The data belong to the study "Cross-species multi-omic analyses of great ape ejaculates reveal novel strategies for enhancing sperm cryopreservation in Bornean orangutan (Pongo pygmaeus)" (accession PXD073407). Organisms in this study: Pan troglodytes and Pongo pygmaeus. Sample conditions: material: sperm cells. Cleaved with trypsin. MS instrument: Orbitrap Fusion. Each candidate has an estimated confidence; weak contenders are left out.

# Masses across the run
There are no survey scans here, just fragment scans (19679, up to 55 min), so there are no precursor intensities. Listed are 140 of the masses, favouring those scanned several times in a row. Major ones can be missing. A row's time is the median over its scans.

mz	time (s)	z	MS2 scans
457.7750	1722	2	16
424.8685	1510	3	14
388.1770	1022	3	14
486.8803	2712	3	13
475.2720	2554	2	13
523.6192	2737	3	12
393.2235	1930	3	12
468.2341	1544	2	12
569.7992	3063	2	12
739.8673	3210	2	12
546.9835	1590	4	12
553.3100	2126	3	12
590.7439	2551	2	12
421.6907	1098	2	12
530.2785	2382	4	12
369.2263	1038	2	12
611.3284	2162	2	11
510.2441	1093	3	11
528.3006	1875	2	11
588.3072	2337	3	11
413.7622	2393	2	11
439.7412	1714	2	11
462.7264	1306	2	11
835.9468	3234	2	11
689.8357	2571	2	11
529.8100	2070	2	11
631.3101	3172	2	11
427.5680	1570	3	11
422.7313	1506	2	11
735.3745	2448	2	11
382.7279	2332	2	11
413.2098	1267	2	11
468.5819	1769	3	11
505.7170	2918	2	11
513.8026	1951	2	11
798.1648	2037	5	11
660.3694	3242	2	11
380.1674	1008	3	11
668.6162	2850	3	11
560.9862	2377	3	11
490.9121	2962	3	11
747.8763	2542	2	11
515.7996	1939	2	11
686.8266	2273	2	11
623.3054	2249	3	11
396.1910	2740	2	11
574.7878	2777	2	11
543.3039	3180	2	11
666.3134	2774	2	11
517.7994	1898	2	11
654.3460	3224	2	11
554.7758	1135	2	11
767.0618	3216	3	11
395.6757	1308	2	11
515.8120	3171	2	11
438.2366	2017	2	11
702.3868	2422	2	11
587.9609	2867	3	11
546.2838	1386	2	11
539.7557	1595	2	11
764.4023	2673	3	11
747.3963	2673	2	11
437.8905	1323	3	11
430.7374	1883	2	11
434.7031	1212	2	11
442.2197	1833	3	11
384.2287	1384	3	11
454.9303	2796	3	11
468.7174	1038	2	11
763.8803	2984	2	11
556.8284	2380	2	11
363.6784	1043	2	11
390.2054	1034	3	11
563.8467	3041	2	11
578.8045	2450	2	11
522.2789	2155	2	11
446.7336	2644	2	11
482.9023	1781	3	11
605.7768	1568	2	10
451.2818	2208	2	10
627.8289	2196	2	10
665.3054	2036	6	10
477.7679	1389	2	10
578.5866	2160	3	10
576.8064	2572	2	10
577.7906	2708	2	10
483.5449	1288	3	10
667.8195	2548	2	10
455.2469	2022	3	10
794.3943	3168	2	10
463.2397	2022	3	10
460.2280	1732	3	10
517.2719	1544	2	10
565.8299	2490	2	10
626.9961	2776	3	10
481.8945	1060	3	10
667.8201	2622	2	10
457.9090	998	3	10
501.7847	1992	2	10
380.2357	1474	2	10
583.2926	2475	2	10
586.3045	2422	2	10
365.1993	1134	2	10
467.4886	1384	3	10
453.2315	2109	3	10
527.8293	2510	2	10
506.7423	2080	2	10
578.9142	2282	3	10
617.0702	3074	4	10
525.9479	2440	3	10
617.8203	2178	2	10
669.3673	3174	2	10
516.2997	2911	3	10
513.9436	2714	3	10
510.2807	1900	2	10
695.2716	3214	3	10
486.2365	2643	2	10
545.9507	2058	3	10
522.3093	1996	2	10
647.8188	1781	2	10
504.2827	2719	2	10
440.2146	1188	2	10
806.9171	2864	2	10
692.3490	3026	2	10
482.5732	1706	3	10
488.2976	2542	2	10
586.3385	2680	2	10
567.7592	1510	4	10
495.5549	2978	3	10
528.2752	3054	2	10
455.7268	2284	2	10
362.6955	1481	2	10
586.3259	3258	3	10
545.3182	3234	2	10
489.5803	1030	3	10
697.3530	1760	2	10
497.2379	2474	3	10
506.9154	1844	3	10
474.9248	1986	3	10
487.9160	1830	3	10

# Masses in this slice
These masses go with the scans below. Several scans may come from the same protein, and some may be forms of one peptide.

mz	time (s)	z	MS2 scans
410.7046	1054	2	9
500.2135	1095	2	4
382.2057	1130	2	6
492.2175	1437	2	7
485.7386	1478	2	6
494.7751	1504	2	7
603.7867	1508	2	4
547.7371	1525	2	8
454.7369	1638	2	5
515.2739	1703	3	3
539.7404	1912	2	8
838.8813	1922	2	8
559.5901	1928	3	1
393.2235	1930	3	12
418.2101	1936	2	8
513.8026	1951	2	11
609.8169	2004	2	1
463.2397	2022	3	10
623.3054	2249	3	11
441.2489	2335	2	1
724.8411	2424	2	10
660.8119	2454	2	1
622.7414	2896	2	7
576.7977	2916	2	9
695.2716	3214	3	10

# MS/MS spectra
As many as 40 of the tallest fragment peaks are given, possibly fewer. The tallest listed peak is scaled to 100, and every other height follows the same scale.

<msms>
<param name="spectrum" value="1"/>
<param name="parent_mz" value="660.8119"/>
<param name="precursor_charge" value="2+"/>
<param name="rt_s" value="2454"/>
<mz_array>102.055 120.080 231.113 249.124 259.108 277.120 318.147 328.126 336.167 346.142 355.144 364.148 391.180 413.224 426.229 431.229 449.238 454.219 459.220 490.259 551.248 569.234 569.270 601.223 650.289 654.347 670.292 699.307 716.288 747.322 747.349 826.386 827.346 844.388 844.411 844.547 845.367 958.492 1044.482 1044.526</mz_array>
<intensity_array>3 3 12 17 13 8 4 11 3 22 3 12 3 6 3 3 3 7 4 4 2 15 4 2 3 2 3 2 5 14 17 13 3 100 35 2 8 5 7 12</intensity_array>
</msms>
Match: EFSLPPC[Carbamidomethyl]VDEK, 99%
From: Outer dense fiber protein 1 (ODF1, G2HE25, Pan troglodytes)
Annotated peaks: a1 at 102.055 | F immonium at 120.080 | a2 at 249.124 | b2-H2O at 259.108 | b2 at 277.120 | b3-H2O at 346.142 | internal PPC[Carbamidomethyl] at 355.144 | b3 at 364.148 | y3 at 391.180 | b4-H2O at 459.220 | y4 at 490.259 | y5 at 650.289 | y6 at 747.322 | y7-H2O at 826.386 | y7-NH3 at 827.346 | y7 at 844.388

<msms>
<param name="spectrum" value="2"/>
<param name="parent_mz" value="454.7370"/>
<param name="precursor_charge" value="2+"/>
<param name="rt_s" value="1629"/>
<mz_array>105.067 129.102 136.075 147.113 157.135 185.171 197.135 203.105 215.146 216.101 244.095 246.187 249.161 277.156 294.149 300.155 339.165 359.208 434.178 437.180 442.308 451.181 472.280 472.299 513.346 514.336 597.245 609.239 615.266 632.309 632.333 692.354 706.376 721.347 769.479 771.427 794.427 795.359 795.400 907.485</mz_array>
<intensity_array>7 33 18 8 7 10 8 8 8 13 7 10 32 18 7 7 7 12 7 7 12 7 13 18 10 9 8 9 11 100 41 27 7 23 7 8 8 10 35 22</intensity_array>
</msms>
Match: LYC[Carbamidomethyl]LRPS, 85%
From: Outer dense fiber protein 1 (ODF1, G2HE25, Pan troglodytes)
Annotated peaks: Y immonium at 136.075 | y2 at 203.105 | a2 at 249.161 | b2 at 277.156 | y3 at 359.208 | b3 at 437.180 | y4 at 472.280 | y5 at 632.309 | b5 at 706.376 | y6 at 795.400

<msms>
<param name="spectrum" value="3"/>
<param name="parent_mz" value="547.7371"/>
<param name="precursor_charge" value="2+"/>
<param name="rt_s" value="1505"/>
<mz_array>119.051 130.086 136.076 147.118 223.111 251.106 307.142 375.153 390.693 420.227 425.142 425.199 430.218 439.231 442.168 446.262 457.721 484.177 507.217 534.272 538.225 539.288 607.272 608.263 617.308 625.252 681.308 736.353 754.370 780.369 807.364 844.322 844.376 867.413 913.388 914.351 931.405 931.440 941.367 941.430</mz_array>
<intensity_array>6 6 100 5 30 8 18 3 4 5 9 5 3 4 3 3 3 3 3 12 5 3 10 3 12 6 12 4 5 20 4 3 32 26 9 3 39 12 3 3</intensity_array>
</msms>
Match: YSYM[Oxidation]NIC[Carbamidomethyl]K, 99%
From: Outer dense fiber protein 1 (ODF1, G2HE25, Pan troglodytes)
Annotated peaks: y1-NH3 at 130.086 | Y immonium at 136.076 | a2 at 223.111 | b2 at 251.106 | y2 at 307.142 | y3 at 420.227 | y4 at 534.272 | y5-CH4SO at 617.308 | y5 at 681.308 | y6-CH4SO at 780.369 | y6 at 844.376 | y7-H2O at 913.388 | y7 at 931.405

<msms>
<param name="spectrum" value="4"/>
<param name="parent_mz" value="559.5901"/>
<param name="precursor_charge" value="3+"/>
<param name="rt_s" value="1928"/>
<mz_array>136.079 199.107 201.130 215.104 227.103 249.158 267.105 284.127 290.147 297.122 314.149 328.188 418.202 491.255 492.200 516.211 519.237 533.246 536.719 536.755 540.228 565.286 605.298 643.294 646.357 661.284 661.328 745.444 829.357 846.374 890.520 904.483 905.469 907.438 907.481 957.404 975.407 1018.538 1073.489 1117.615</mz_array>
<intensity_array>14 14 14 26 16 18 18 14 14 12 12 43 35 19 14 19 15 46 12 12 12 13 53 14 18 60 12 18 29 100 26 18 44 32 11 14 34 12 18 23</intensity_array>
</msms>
Match: VDLYNPEGQQDQDR, 99%
From: AKAP4 isoform 1 (CK820_G0047716, A0A2J8JH75, Pan troglodytes)
Annotated peaks: internal PE-CO at 199.107 | b2 at 215.104 | internal PE at 227.103 | internal PEG at 284.127 | y2 at 290.147 | internal GQQ at 314.149 | b3 at 328.188 | y3 at 418.202 | b4 at 491.255 | y4-NH3 at 516.211 | b5 at 605.298 | y5 at 661.284 | y7-NH3 at 829.357 | y7 at 846.374 | y8-H2O at 957.404 | y8 at 975.407

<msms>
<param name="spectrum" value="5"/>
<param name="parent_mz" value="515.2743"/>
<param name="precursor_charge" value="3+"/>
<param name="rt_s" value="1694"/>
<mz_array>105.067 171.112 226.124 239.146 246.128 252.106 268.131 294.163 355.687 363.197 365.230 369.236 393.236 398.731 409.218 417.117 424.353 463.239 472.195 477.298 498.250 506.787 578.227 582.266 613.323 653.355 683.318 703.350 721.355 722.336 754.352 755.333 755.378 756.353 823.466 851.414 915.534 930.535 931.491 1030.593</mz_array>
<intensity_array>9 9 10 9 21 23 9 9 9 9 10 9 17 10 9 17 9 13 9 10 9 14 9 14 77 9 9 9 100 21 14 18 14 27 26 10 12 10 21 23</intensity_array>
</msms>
Match: RHVYGPLPQSFDK, 90%
From: Cytochrome c oxidase subunit 4 isoform 1, mitochondrial (COX4I1, O46579, Pongo pygmaeus)
Annotated peaks: b2 at 294.163 | b6²⁺ at 355.687 | b3 at 393.236 | y12³⁺ at 463.239 | b5 at 613.323 | y6-H2O at 703.350 | y6 at 721.355 | b7 at 823.466 | y8 at 931.491

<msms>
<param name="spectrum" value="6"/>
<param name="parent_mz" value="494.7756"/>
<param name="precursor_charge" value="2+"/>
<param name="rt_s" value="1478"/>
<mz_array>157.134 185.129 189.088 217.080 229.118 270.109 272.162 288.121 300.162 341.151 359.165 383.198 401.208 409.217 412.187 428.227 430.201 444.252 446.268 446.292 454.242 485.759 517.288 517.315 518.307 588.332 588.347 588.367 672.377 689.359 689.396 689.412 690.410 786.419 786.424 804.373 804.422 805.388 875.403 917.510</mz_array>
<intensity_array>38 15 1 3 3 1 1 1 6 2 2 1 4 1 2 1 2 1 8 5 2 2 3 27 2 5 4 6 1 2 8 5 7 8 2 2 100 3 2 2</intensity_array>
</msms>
Match: unassigned

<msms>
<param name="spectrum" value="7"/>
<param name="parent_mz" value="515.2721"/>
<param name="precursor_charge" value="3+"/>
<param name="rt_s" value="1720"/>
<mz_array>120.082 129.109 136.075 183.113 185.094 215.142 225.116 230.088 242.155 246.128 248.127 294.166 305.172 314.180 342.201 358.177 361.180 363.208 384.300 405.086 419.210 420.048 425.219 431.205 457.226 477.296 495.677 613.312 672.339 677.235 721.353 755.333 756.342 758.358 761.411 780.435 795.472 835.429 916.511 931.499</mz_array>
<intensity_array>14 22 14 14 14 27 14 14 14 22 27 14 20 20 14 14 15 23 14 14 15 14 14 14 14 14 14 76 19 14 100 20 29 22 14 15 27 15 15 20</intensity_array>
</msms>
Same precursor as scan 5 and at about the same time. Recurring here: scan 5's b2, b5, y6 and y8.
Match: RHVYGPLPQSFDK, 65%
From: Cytochrome c oxidase subunit 4 isoform 1, mitochondrial (COX4I1, O46579, Pongo pygmaeus), if the peptide is right
Annotated peaks: F immonium at 120.082 | Y immonium at 136.075 | b2 at 294.166 | y6²⁺ at 361.180 | b5 at 613.312 | y6 at 721.353 | y8 at 931.499

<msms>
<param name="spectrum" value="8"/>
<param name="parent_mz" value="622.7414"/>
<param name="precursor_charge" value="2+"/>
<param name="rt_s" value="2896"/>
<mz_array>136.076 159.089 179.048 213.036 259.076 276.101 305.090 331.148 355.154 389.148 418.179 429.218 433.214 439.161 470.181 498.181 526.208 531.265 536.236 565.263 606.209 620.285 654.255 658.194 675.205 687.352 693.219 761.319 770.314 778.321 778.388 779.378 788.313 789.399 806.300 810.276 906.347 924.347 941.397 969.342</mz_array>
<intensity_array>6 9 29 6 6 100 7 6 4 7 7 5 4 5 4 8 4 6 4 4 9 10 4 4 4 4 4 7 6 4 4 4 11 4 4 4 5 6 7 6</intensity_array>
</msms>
Match: SC[Carbamidomethyl]GLC[Carbamidomethyl]DLYPC[Carbamidomethyl], 99%
From: Outer dense fiber protein 1 (ODF1, G2HE25, Pan troglodytes)
Annotated peaks: Y immonium at 136.076 | y1 at 179.048 | y2 at 276.101 | b3 at 305.090 | internal LC[Carbamidomethyl]D at 389.148 | b4 at 418.179 | y3 at 439.161 | b6 at 693.219 | a7 at 778.321 | b7-H2O at 788.313 | b7 at 806.300

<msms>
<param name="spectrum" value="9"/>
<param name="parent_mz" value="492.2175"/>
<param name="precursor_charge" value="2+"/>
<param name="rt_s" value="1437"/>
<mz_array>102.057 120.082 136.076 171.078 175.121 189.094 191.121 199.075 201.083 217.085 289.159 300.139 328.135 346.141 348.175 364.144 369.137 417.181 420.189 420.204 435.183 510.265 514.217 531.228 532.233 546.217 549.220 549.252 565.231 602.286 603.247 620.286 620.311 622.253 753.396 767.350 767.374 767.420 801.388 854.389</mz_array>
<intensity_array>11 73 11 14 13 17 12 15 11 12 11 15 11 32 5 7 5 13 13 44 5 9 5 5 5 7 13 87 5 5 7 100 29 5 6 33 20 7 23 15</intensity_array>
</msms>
Match: ESFAEMNR, 99%
From: Cytochrome c oxidase subunit 4 isoform 1, mitochondrial (COX4I1, O46579, Pongo pygmaeus)
Annotated peaks: a1 at 102.057 | F immonium at 120.082 | y1 at 175.121 | b2-H2O at 199.075 | b2 at 217.085 | y2 at 289.159 | b3-H2O at 346.141 | b3 at 364.144 | b4-H2O at 417.181 | y3 at 420.204 | b4 at 435.183 | y4-H2O at 531.228 | b5-H2O at 546.217 | y4 at 549.252 | y5-H2O at 602.286 | y5-NH3 at 603.247 | y5 at 620.286 | y6 at 767.350 | y7 at 854.389

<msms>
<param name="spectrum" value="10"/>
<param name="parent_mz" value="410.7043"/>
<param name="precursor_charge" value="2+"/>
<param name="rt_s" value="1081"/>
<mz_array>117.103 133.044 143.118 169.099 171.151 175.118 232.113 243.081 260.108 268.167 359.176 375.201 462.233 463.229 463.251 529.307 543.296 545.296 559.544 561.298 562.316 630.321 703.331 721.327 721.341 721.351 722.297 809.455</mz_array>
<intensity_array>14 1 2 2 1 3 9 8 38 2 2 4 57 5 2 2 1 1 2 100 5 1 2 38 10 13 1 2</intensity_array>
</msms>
Match: VC[Carbamidomethyl]VSAER, 99%
From: Outer dense fiber protein 1 (ODF1, G2HE25, Pan troglodytes)
Annotated peaks: C(cam) immonium at 133.044 | y1 at 175.118 | a2 at 232.113 | b2 at 260.108 | b3 at 359.176 | y3 at 375.201 | y4 at 462.233 | y5-H2O at 543.296 | y5 at 561.298 | y6-H2O at 703.331 | y6 at 721.327

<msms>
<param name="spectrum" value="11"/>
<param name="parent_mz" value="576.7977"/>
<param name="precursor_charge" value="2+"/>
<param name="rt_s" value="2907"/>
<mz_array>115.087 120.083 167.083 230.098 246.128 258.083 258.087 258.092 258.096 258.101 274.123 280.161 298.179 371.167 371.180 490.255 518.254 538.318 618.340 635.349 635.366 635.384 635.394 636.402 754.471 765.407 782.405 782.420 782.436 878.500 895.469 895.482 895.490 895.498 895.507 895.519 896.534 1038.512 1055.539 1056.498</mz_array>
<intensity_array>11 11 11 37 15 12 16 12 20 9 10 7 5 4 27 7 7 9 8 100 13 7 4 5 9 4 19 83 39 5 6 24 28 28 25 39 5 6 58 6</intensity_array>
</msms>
Match: unassigned

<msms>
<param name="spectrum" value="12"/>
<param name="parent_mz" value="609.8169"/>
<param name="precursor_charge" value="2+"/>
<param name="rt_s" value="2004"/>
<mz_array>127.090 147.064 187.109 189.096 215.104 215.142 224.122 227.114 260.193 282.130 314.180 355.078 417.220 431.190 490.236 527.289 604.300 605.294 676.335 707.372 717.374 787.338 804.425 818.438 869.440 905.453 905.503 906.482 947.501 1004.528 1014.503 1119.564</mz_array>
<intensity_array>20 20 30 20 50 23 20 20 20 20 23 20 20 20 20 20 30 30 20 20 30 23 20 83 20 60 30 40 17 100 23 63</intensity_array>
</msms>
Match: VDVSTLNVEDK, 99%
From: AKAP4 isoform 1 (CK820_G0047716, A0A2J8JH75, Pan troglodytes)
Annotated peaks: a2 at 187.109 | b2 at 215.104 | internal TL at 215.142 | y5 at 604.300 | y6 at 717.374 | y7 at 818.438 | y8 at 905.453 | y9 at 1004.528 | y10 at 1119.564

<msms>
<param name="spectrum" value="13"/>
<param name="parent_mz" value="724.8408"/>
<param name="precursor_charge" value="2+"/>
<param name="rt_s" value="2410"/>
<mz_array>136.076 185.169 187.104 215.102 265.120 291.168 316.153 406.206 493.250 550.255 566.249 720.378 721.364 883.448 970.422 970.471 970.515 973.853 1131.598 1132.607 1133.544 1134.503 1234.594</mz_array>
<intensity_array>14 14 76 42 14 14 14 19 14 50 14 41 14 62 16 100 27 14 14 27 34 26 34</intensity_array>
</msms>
Match: DVTYSYGLGSC[Carbamidomethyl]VK, 99%
From: Outer dense fiber protein 1 (ODF1, G2HE25, Pan troglodytes)
Annotated peaks: Y immonium at 136.076 | a2 at 187.104 | b2 at 215.102 | internal TY at 265.120 | b3 at 316.153 | y3 at 406.206 | y4 at 493.250 | y5 at 550.255 | b5 at 566.249 | y7 at 720.378 | y8 at 883.448 | y9 at 970.471 | y10 at 1133.544 | y11 at 1234.594

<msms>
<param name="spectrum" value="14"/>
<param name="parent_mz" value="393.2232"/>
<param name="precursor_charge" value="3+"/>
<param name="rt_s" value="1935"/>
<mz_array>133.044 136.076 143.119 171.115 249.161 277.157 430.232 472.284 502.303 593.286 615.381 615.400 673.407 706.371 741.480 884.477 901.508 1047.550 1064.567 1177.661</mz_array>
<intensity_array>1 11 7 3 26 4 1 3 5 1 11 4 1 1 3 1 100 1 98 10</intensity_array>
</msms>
Compared with scan 2, this peptide measures about 269.19 Da heavier. Shared peaks include scan 2's b2 and b5. Shifted by that mass: that scan's y2 to 472.284 (y4 here), y4 to 741.480 (y6 here), y5 to 901.508 (y7 here), y6 to 1064.567 (y8 here).
Match: LYC[Carbamidomethyl]LRPSLR, 99%
From: Outer dense fiber protein 1 (ODF1, G2HE25, Pan troglodytes)
Annotated peaks: C(cam) immonium at 133.044 | Y immonium at 136.076 | a2 at 249.161 | b2 at 277.157 | y4 at 472.284 | internal YC[Carbamidomethyl]LR at 593.286 | b5 at 706.371 | y6 at 741.480 | y7-NH3 at 884.477 | y7 at 901.508 | y8-NH3 at 1047.550 | y8 at 1064.567 | prec at 1177.661

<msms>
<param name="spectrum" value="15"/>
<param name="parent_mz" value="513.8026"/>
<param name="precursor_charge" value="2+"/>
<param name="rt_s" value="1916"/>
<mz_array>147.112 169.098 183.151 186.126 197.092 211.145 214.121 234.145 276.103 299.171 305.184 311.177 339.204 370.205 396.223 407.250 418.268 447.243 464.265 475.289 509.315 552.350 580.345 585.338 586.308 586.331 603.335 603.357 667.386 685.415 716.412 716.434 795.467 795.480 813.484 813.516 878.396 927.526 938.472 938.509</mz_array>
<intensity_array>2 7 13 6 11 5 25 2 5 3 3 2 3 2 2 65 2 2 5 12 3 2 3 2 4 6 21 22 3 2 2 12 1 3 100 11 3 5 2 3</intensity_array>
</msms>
Match: VNPIQGLASK, 99%
From: Cytochrome c oxidase subunit 4 isoform 1, mitochondrial (COX4I1, O46579, Pongo pygmaeus)
Annotated peaks: y1 at 147.112 | internal PI-CO at 183.151 | a2 at 186.126 | b2-NH3 at 197.092 | internal PI at 211.145 | b2 at 214.121 | y2 at 234.145 | internal IQG at 299.171 | y3 at 305.184 | b3 at 311.177 | internal PIQ at 339.204 | internal PIQG at 396.223 | y8²⁺ at 407.250 | y4 at 418.268 | y9²⁺ at 464.265 | y5 at 475.289 | internal PIQGLA at 580.345 | y6-H2O at 585.338 | y6-NH3 at 586.308 | y6 at 603.335 | y7 at 716.434 | y8-H2O at 795.467 | y8 at 813.484 | y9 at 927.526

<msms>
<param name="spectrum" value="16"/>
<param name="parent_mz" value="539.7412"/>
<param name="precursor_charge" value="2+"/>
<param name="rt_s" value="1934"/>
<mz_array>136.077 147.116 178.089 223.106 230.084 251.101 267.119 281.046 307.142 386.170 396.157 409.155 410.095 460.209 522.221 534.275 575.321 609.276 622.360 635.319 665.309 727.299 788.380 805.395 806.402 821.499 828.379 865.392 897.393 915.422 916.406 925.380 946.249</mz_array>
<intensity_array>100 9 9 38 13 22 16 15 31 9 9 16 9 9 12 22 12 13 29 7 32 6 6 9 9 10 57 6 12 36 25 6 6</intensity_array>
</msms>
Compared with scan 3, this peptide measures about 15.99 Da lighter. Shared peaks include scan 3's b2, y2 and y4. Shifted by that mass: scan 3's y5 to 665.309, y6 to 828.379, y7 to 915.422.
Match: YSYMNIC[Carbamidomethyl]K, 99%
From: Outer dense fiber protein 1 (ODF1, G2HE25, Pan troglodytes)
Annotated peaks: Y immonium at 136.077 | a2 at 223.106 | b2 at 251.101 | y2 at 307.142 | a3 at 386.170 | b3-H2O at 396.157 | internal YMN at 409.155 | y4 at 534.275 | y5 at 665.309 | y6 at 828.379 | y7-H2O at 897.393 | y7 at 915.422

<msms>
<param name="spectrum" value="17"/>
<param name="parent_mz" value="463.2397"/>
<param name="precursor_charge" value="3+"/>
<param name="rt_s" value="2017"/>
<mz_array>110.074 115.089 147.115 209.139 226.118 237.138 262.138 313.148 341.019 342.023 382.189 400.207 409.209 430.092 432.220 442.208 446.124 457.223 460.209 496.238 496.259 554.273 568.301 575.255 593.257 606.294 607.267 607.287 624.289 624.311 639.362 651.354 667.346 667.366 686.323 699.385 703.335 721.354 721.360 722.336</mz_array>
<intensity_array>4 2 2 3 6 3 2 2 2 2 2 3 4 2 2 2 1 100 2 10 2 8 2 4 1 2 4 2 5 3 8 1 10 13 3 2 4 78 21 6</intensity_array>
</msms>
Against scan 5, this peptide measures about 156.10 Da lighter. Recurring here: scan 5's y6. Shifted by that mass: scan 5's b3 to 237.138 (b2 here), b5 to 457.223 (b4 here), b7 to 667.366 (b6 here).
Match: HVYGPLPQSFDK, 99%
From: Cytochrome c oxidase subunit 4 isoform 1, mitochondrial (COX4I1, O46579, Pongo pygmaeus)
Annotated peaks: y1 at 147.115 | a2 at 209.139 | internal PQ at 226.118 | b2 at 237.138 | y2 at 262.138 | b3-H2O at 382.189 | y3 at 409.209 | b4 at 457.223 | y4 at 496.238 | b5 at 554.273 | y5-H2O at 606.294 | y5-NH3 at 607.267 | y5 at 624.289 | a6 at 639.362 | b6 at 667.366 | y6-H2O at 703.335 | y6 at 721.354

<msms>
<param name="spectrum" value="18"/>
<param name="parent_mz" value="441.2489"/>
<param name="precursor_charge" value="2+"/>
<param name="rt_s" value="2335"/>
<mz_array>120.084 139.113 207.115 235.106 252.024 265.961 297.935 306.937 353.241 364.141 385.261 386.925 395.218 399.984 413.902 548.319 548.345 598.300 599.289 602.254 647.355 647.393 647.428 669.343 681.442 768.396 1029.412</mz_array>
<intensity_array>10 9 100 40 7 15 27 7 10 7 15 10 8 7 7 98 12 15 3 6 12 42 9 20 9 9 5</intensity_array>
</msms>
Match: SFVYLPR, 90%
From: Transcription factor A, mitochondrial (TFAM, H2Q1X6, Pan troglodytes)
Annotated peaks: a2 at 207.115 | b2 at 235.106 | y3 at 385.261 | y4 at 548.319 | y5 at 647.393

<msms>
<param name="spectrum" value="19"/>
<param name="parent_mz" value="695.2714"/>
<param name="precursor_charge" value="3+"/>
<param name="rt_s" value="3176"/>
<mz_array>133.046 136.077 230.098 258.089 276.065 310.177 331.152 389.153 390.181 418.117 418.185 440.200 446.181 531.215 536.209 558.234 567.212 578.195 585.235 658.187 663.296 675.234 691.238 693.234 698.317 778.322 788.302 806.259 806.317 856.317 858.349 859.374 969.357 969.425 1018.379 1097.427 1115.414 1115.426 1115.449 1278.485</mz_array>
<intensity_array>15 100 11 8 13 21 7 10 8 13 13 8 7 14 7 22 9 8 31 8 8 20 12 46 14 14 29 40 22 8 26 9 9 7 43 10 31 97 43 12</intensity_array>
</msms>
Relative to scan 8, this peptide measures about 839.32 Da heavier. Recurring here: that scan's b6 and b7. Shifted by that mass: that scan's y1 to 1018.379 (y7 here), y2 to 1115.426 (y8 here), y3 to 1278.485 (y9 here).
Match: SC[Carbamidomethyl]GLC[Carbamidomethyl]DLYPC[Carbamidomethyl]C[Carbamidomethyl]LC[Carbamidomethyl]DYK, 99%
From: Outer dense fiber protein 1 (ODF1, G2HE25, Pan troglodytes)
Annotated peaks: Y immonium at 136.077 | internal PC[Carbamidomethyl]-CO at 230.098 | internal PC[Carbamidomethyl] at 258.089 | internal C[Carbamidomethyl]D at 276.065 | y2 at 310.177 | y4 at 585.235 | internal PC[Carbamidomethyl]C[Carbamidomethyl]LC[Carbamidomethyl] at 691.238 | b6 at 693.234 | y5 at 698.317 | a7 at 778.322 | b7-H2O at 788.302 | internal PC[Carbamidomethyl]C[Carbamidomethyl]LC[Carbamidomethyl]D at 806.259 | b7 at 806.317 | y6 at 858.349 | y7 at 1018.379 | y8-H2O at 1097.427 | y8 at 1115.426 | y9 at 1278.485

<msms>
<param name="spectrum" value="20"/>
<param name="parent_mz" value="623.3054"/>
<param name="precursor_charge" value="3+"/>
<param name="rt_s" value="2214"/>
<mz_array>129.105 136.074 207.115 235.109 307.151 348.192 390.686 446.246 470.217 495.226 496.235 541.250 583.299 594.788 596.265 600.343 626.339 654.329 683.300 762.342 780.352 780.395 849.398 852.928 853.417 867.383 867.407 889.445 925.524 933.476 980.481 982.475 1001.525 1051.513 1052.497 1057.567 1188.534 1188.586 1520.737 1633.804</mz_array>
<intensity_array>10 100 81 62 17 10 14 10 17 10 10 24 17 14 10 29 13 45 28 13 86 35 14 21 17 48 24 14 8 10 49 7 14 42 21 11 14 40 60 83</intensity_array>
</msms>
Match: YALGFQHALSPSTSTC[Carbamidomethyl]K, 99%
From: AKAP4 isoform 1 (CK820_G0047716, A0A2J8JH75, Pan troglodytes)
Annotated peaks: y1-H2O at 129.105 | Y immonium at 136.074 | a2 at 207.115 | b2 at 235.109 | b3 at 348.192 | y7²⁺ at 390.686 | internal GFQH at 470.217 | y4 at 495.226 | y11²⁺ at 594.788 | y5 at 596.265 | y6 at 683.300 | y7-H2O at 762.342 | y7 at 780.352 | y16²⁺ at 852.928 | y8 at 867.383 | y9 at 980.481 | b9 at 1001.525 | y10 at 1051.513 | y11 at 1188.586 | y14 at 1520.737 | y15 at 1633.804

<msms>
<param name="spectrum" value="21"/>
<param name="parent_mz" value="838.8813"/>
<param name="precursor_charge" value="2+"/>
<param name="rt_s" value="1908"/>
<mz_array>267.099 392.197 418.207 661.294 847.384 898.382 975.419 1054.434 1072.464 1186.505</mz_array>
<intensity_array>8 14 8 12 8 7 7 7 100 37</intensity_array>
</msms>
Same neutral mass as scan 4, in a different charge state and at about the same time. The peaks in common include scan 4's y3, y5 and y8.
Match: VDLYNPEGQQDQDR, 90%
From: AKAP4 isoform 1 (CK820_G0047716, A0A2J8JH75, Pan troglodytes)
Annotated peaks: y3 at 418.207 | y5 at 661.294 | y8 at 975.419 | y9 at 1072.464 | y10 at 1186.505

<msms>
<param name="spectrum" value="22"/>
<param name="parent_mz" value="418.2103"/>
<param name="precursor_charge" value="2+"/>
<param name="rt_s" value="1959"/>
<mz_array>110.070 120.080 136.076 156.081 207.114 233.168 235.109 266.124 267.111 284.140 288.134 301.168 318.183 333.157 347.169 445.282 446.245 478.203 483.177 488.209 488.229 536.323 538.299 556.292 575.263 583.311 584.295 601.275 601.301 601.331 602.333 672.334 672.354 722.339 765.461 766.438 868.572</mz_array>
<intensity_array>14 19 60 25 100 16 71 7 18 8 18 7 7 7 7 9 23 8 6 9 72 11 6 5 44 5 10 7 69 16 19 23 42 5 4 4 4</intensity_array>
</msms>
Match: YALGFQH, 95%
From: AKAP4 isoform 1 (CK820_G0047716, A0A2J8JH75, Pan troglodytes)
Annotated peaks: H immonium at 110.070 | F immonium at 120.080 | Y immonium at 136.076 | y1 at 156.081 | a2 at 207.114 | b2 at 235.109 | y2-NH3 at 267.111 | y2 at 284.140 | internal LGF at 318.183 | internal GFQ at 333.157 | internal LGFQ at 446.245 | y4 at 488.229 | y5-NH3 at 584.295 | y5 at 601.301 | y6 at 672.354

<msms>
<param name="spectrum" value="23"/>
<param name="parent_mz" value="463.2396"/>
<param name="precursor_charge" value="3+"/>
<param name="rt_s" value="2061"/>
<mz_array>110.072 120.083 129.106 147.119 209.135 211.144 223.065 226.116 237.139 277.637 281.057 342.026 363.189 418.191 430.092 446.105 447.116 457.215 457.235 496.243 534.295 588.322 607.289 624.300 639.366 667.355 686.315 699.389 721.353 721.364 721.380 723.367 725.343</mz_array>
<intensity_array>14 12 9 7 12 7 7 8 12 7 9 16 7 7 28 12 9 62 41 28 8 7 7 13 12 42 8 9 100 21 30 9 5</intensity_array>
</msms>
Same precursor as scan 17. The peaks in common include scan 17's b2, b4, b6, y4, y5 and y6.
Match: HVYGPLPQSFDK, 99%
From: Cytochrome c oxidase subunit 4 isoform 1, mitochondrial (COX4I1, O46579, Pongo pygmaeus)
Annotated peaks: H immonium at 110.072 | F immonium at 120.083 | internal PL at 211.144 | b2 at 237.139 | b5²⁺ at 277.637 | b4 at 457.215 | prec-H2O³⁺ at 457.235 | y4 at 496.243 | y5 at 624.300 | a6 at 639.366 | b6 at 667.355 | y6 at 721.353

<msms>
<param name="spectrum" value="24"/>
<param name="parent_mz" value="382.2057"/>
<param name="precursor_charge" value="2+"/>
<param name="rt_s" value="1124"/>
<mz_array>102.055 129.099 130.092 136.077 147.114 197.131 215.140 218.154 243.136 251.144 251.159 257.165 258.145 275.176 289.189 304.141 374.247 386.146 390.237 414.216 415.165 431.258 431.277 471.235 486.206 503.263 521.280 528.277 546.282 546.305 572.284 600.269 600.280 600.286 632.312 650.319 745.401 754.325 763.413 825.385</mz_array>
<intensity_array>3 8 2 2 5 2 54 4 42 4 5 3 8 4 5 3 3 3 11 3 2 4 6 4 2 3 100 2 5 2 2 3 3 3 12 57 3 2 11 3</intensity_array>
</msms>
Match: LEMTAAK, 99%
From: AKAP4 isoform 1 (CK820_G0047716, A0A2J8JH75, Pan troglodytes)
Annotated peaks: E immonium at 102.055 | y1 at 147.114 | a2 at 215.140 | y2 at 218.154 | b2 at 243.136 | y3 at 289.189 | y4 at 390.237 | y5-H2O at 503.263 | y5 at 521.280 | y6-H2O at 632.312 | y6 at 650.319

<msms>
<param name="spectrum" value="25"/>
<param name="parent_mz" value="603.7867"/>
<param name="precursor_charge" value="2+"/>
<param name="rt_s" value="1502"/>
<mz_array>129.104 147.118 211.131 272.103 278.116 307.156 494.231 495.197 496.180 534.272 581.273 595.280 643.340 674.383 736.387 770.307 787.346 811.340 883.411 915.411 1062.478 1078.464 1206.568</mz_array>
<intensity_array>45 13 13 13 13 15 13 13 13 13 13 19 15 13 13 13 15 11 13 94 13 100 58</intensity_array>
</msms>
Match: KYSYMNIC[Carbamidomethyl]K, 99%
From: Outer dense fiber protein 1 (ODF1, G2HE25, Pan troglodytes)
Annotated peaks: y1-H2O at 129.104 | y4 at 534.272 | prec-NH3²⁺ at 595.280 | b6-NH3 at 770.307 | b6 at 787.346 | y6-NH3 at 811.340 | b7-NH3 at 883.411 | y7 at 915.411 | y8 at 1078.464 | prec at 1206.568

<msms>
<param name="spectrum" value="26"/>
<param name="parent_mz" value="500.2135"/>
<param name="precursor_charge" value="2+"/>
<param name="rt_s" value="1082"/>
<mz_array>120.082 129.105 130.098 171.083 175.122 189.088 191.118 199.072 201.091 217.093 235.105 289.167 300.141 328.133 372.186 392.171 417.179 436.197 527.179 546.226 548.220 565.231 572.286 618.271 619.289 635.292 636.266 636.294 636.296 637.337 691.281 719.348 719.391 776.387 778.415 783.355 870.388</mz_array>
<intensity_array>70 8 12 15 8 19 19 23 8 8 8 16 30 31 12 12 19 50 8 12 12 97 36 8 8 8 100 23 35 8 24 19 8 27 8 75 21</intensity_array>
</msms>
Relative to scan 9, this peptide measures about 15.99 Da heavier. Shared peaks include scan 9's y1 and y2. Shifted by that mass: scan 9's y3 to 436.197, y4 to 565.231, y5 to 636.266, y6 to 783.355, y7 to 870.388.
Match: ESFAEM[Oxidation]NR, 99%
From: Cytochrome c oxidase subunit 4 isoform 1, mitochondrial (COX4I1, O46579, Pongo pygmaeus)
Annotated peaks: F immonium at 120.082 | y1 at 175.122 | a2 at 189.088 | b2-H2O at 199.072 | y2 at 289.167 | y6²⁺ at 392.171 | b4-H2O at 417.179 | y3 at 436.197 | b5-H2O at 546.226 | y4-NH3 at 548.220 | y4 at 565.231 | y5-CH4SO at 572.286 | y5-H2O at 618.271 | y5 at 636.266 | y6-CH4SO at 719.348 | y6 at 783.355 | y7 at 870.388

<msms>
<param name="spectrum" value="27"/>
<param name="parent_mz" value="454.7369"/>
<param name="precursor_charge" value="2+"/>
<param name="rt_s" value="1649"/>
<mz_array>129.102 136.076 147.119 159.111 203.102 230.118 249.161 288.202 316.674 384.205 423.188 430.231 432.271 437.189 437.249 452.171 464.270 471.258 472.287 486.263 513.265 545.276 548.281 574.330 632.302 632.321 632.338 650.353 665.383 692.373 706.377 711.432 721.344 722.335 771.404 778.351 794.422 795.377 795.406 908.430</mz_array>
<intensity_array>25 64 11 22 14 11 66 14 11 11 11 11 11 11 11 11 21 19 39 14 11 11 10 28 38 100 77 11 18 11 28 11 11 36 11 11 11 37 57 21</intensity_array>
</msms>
The same precursor as scan 2 and at about the same time. Shared peaks include scan 2's b3, b5, y2, y4 and y5.
Match: LYC[Carbamidomethyl]LRPS, 95%
From: Outer dense fiber protein 1 (ODF1, G2HE25, Pan troglodytes)
Annotated peaks: Y immonium at 136.076 | y2 at 203.102 | a2 at 249.161 | b3 at 437.189 | y4 at 472.287 | y5 at 632.321 | b5 at 706.377 | y6-NH3 at 778.351 | y6 at 795.377

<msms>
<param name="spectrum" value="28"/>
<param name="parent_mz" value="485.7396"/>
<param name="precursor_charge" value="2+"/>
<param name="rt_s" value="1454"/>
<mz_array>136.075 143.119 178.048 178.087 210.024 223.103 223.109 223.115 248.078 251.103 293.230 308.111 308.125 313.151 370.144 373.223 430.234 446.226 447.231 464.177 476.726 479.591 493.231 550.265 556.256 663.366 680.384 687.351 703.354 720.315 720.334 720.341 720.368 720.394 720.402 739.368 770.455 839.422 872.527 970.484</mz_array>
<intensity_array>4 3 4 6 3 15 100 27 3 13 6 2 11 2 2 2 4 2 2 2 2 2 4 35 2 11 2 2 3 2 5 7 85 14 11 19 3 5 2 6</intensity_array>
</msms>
Match: not identified

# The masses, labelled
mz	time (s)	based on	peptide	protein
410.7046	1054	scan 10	VC[Carbamidomethyl]VSAER	ODF1
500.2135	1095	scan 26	ESFAEM[Oxidation]NR	COX4I1
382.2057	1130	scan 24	LEMTAAK	AKAP4 isoform 1 (A0A2J8JH75)
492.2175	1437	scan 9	ESFAEMNR	COX4I1
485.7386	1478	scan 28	no label	-
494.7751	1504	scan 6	no label	-
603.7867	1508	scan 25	KYSYMNIC[Carbamidomethyl]K	ODF1
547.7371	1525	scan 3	YSYM[Oxidation]NIC[Carbamidomethyl]K	ODF1
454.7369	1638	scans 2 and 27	LYC[Carbamidomethyl]LRPS	ODF1
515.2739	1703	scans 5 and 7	RHVYGPLPQSFDK	COX4I1
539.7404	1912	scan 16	YSYMNIC[Carbamidomethyl]K	ODF1
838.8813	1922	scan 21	VDLYNPEGQQDQDR	AKAP4 isoform 1 (A0A2J8JH75)
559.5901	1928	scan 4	VDLYNPEGQQDQDR	AKAP4 isoform 1 (A0A2J8JH75)
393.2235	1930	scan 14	LYC[Carbamidomethyl]LRPSLR	ODF1
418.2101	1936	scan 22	YALGFQH	AKAP4 isoform 1 (A0A2J8JH75)
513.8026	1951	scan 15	VNPIQGLASK	COX4I1
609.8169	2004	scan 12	VDVSTLNVEDK	AKAP4 isoform 1 (A0A2J8JH75)
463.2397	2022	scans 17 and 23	HVYGPLPQSFDK	COX4I1
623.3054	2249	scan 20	YALGFQHALSPSTSTC[Carbamidomethyl]K	AKAP4 isoform 1 (A0A2J8JH75)
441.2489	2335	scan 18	SFVYLPR	TFAM
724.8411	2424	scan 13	DVTYSYGLGSC[Carbamidomethyl]VK	ODF1
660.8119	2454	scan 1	EFSLPPC[Carbamidomethyl]VDEK	ODF1
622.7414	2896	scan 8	SC[Carbamidomethyl]GLC[Carbamidomethyl]DLYPC[Carbamidomethyl]	ODF1
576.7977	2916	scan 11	no label	-
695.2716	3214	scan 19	SC[Carbamidomethyl]GLC[Carbamidomethyl]DLYPC[Carbamidomethyl]C[Carbamidomethyl]LC[Carbamidomethyl]DYK	ODF1

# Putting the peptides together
- Scans 1, 2, 3, 8, 10, 13, 14, 16, 19, 25 and 27: 9 peptides of Outer dense fiber protein 1 (ODF1, G2HE25, Pan troglodytes). These scans cover residues 64-88, 148-154 and 165-197 of its 253 residues.
- Scans 4, 12, 20, 21, 22 and 24: 5 peptides of AKAP4 isoform 1 (CK820_G0047716, A0A2J8JH75, Pan troglodytes). These scans cover residues 26-39, 45-55, 121-137 and 177-183 of its 854 residues.
- Scans 5, 9, 15, 17, 23 and 26: 4 peptides of Cytochrome c oxidase subunit 4 isoform 1, mitochondrial (COX4I1, O46579, Pongo pygmaeus). These scans cover residues 63-70, 98-110 and 125-134 of its 144 residues. Scan 7 may belong here too.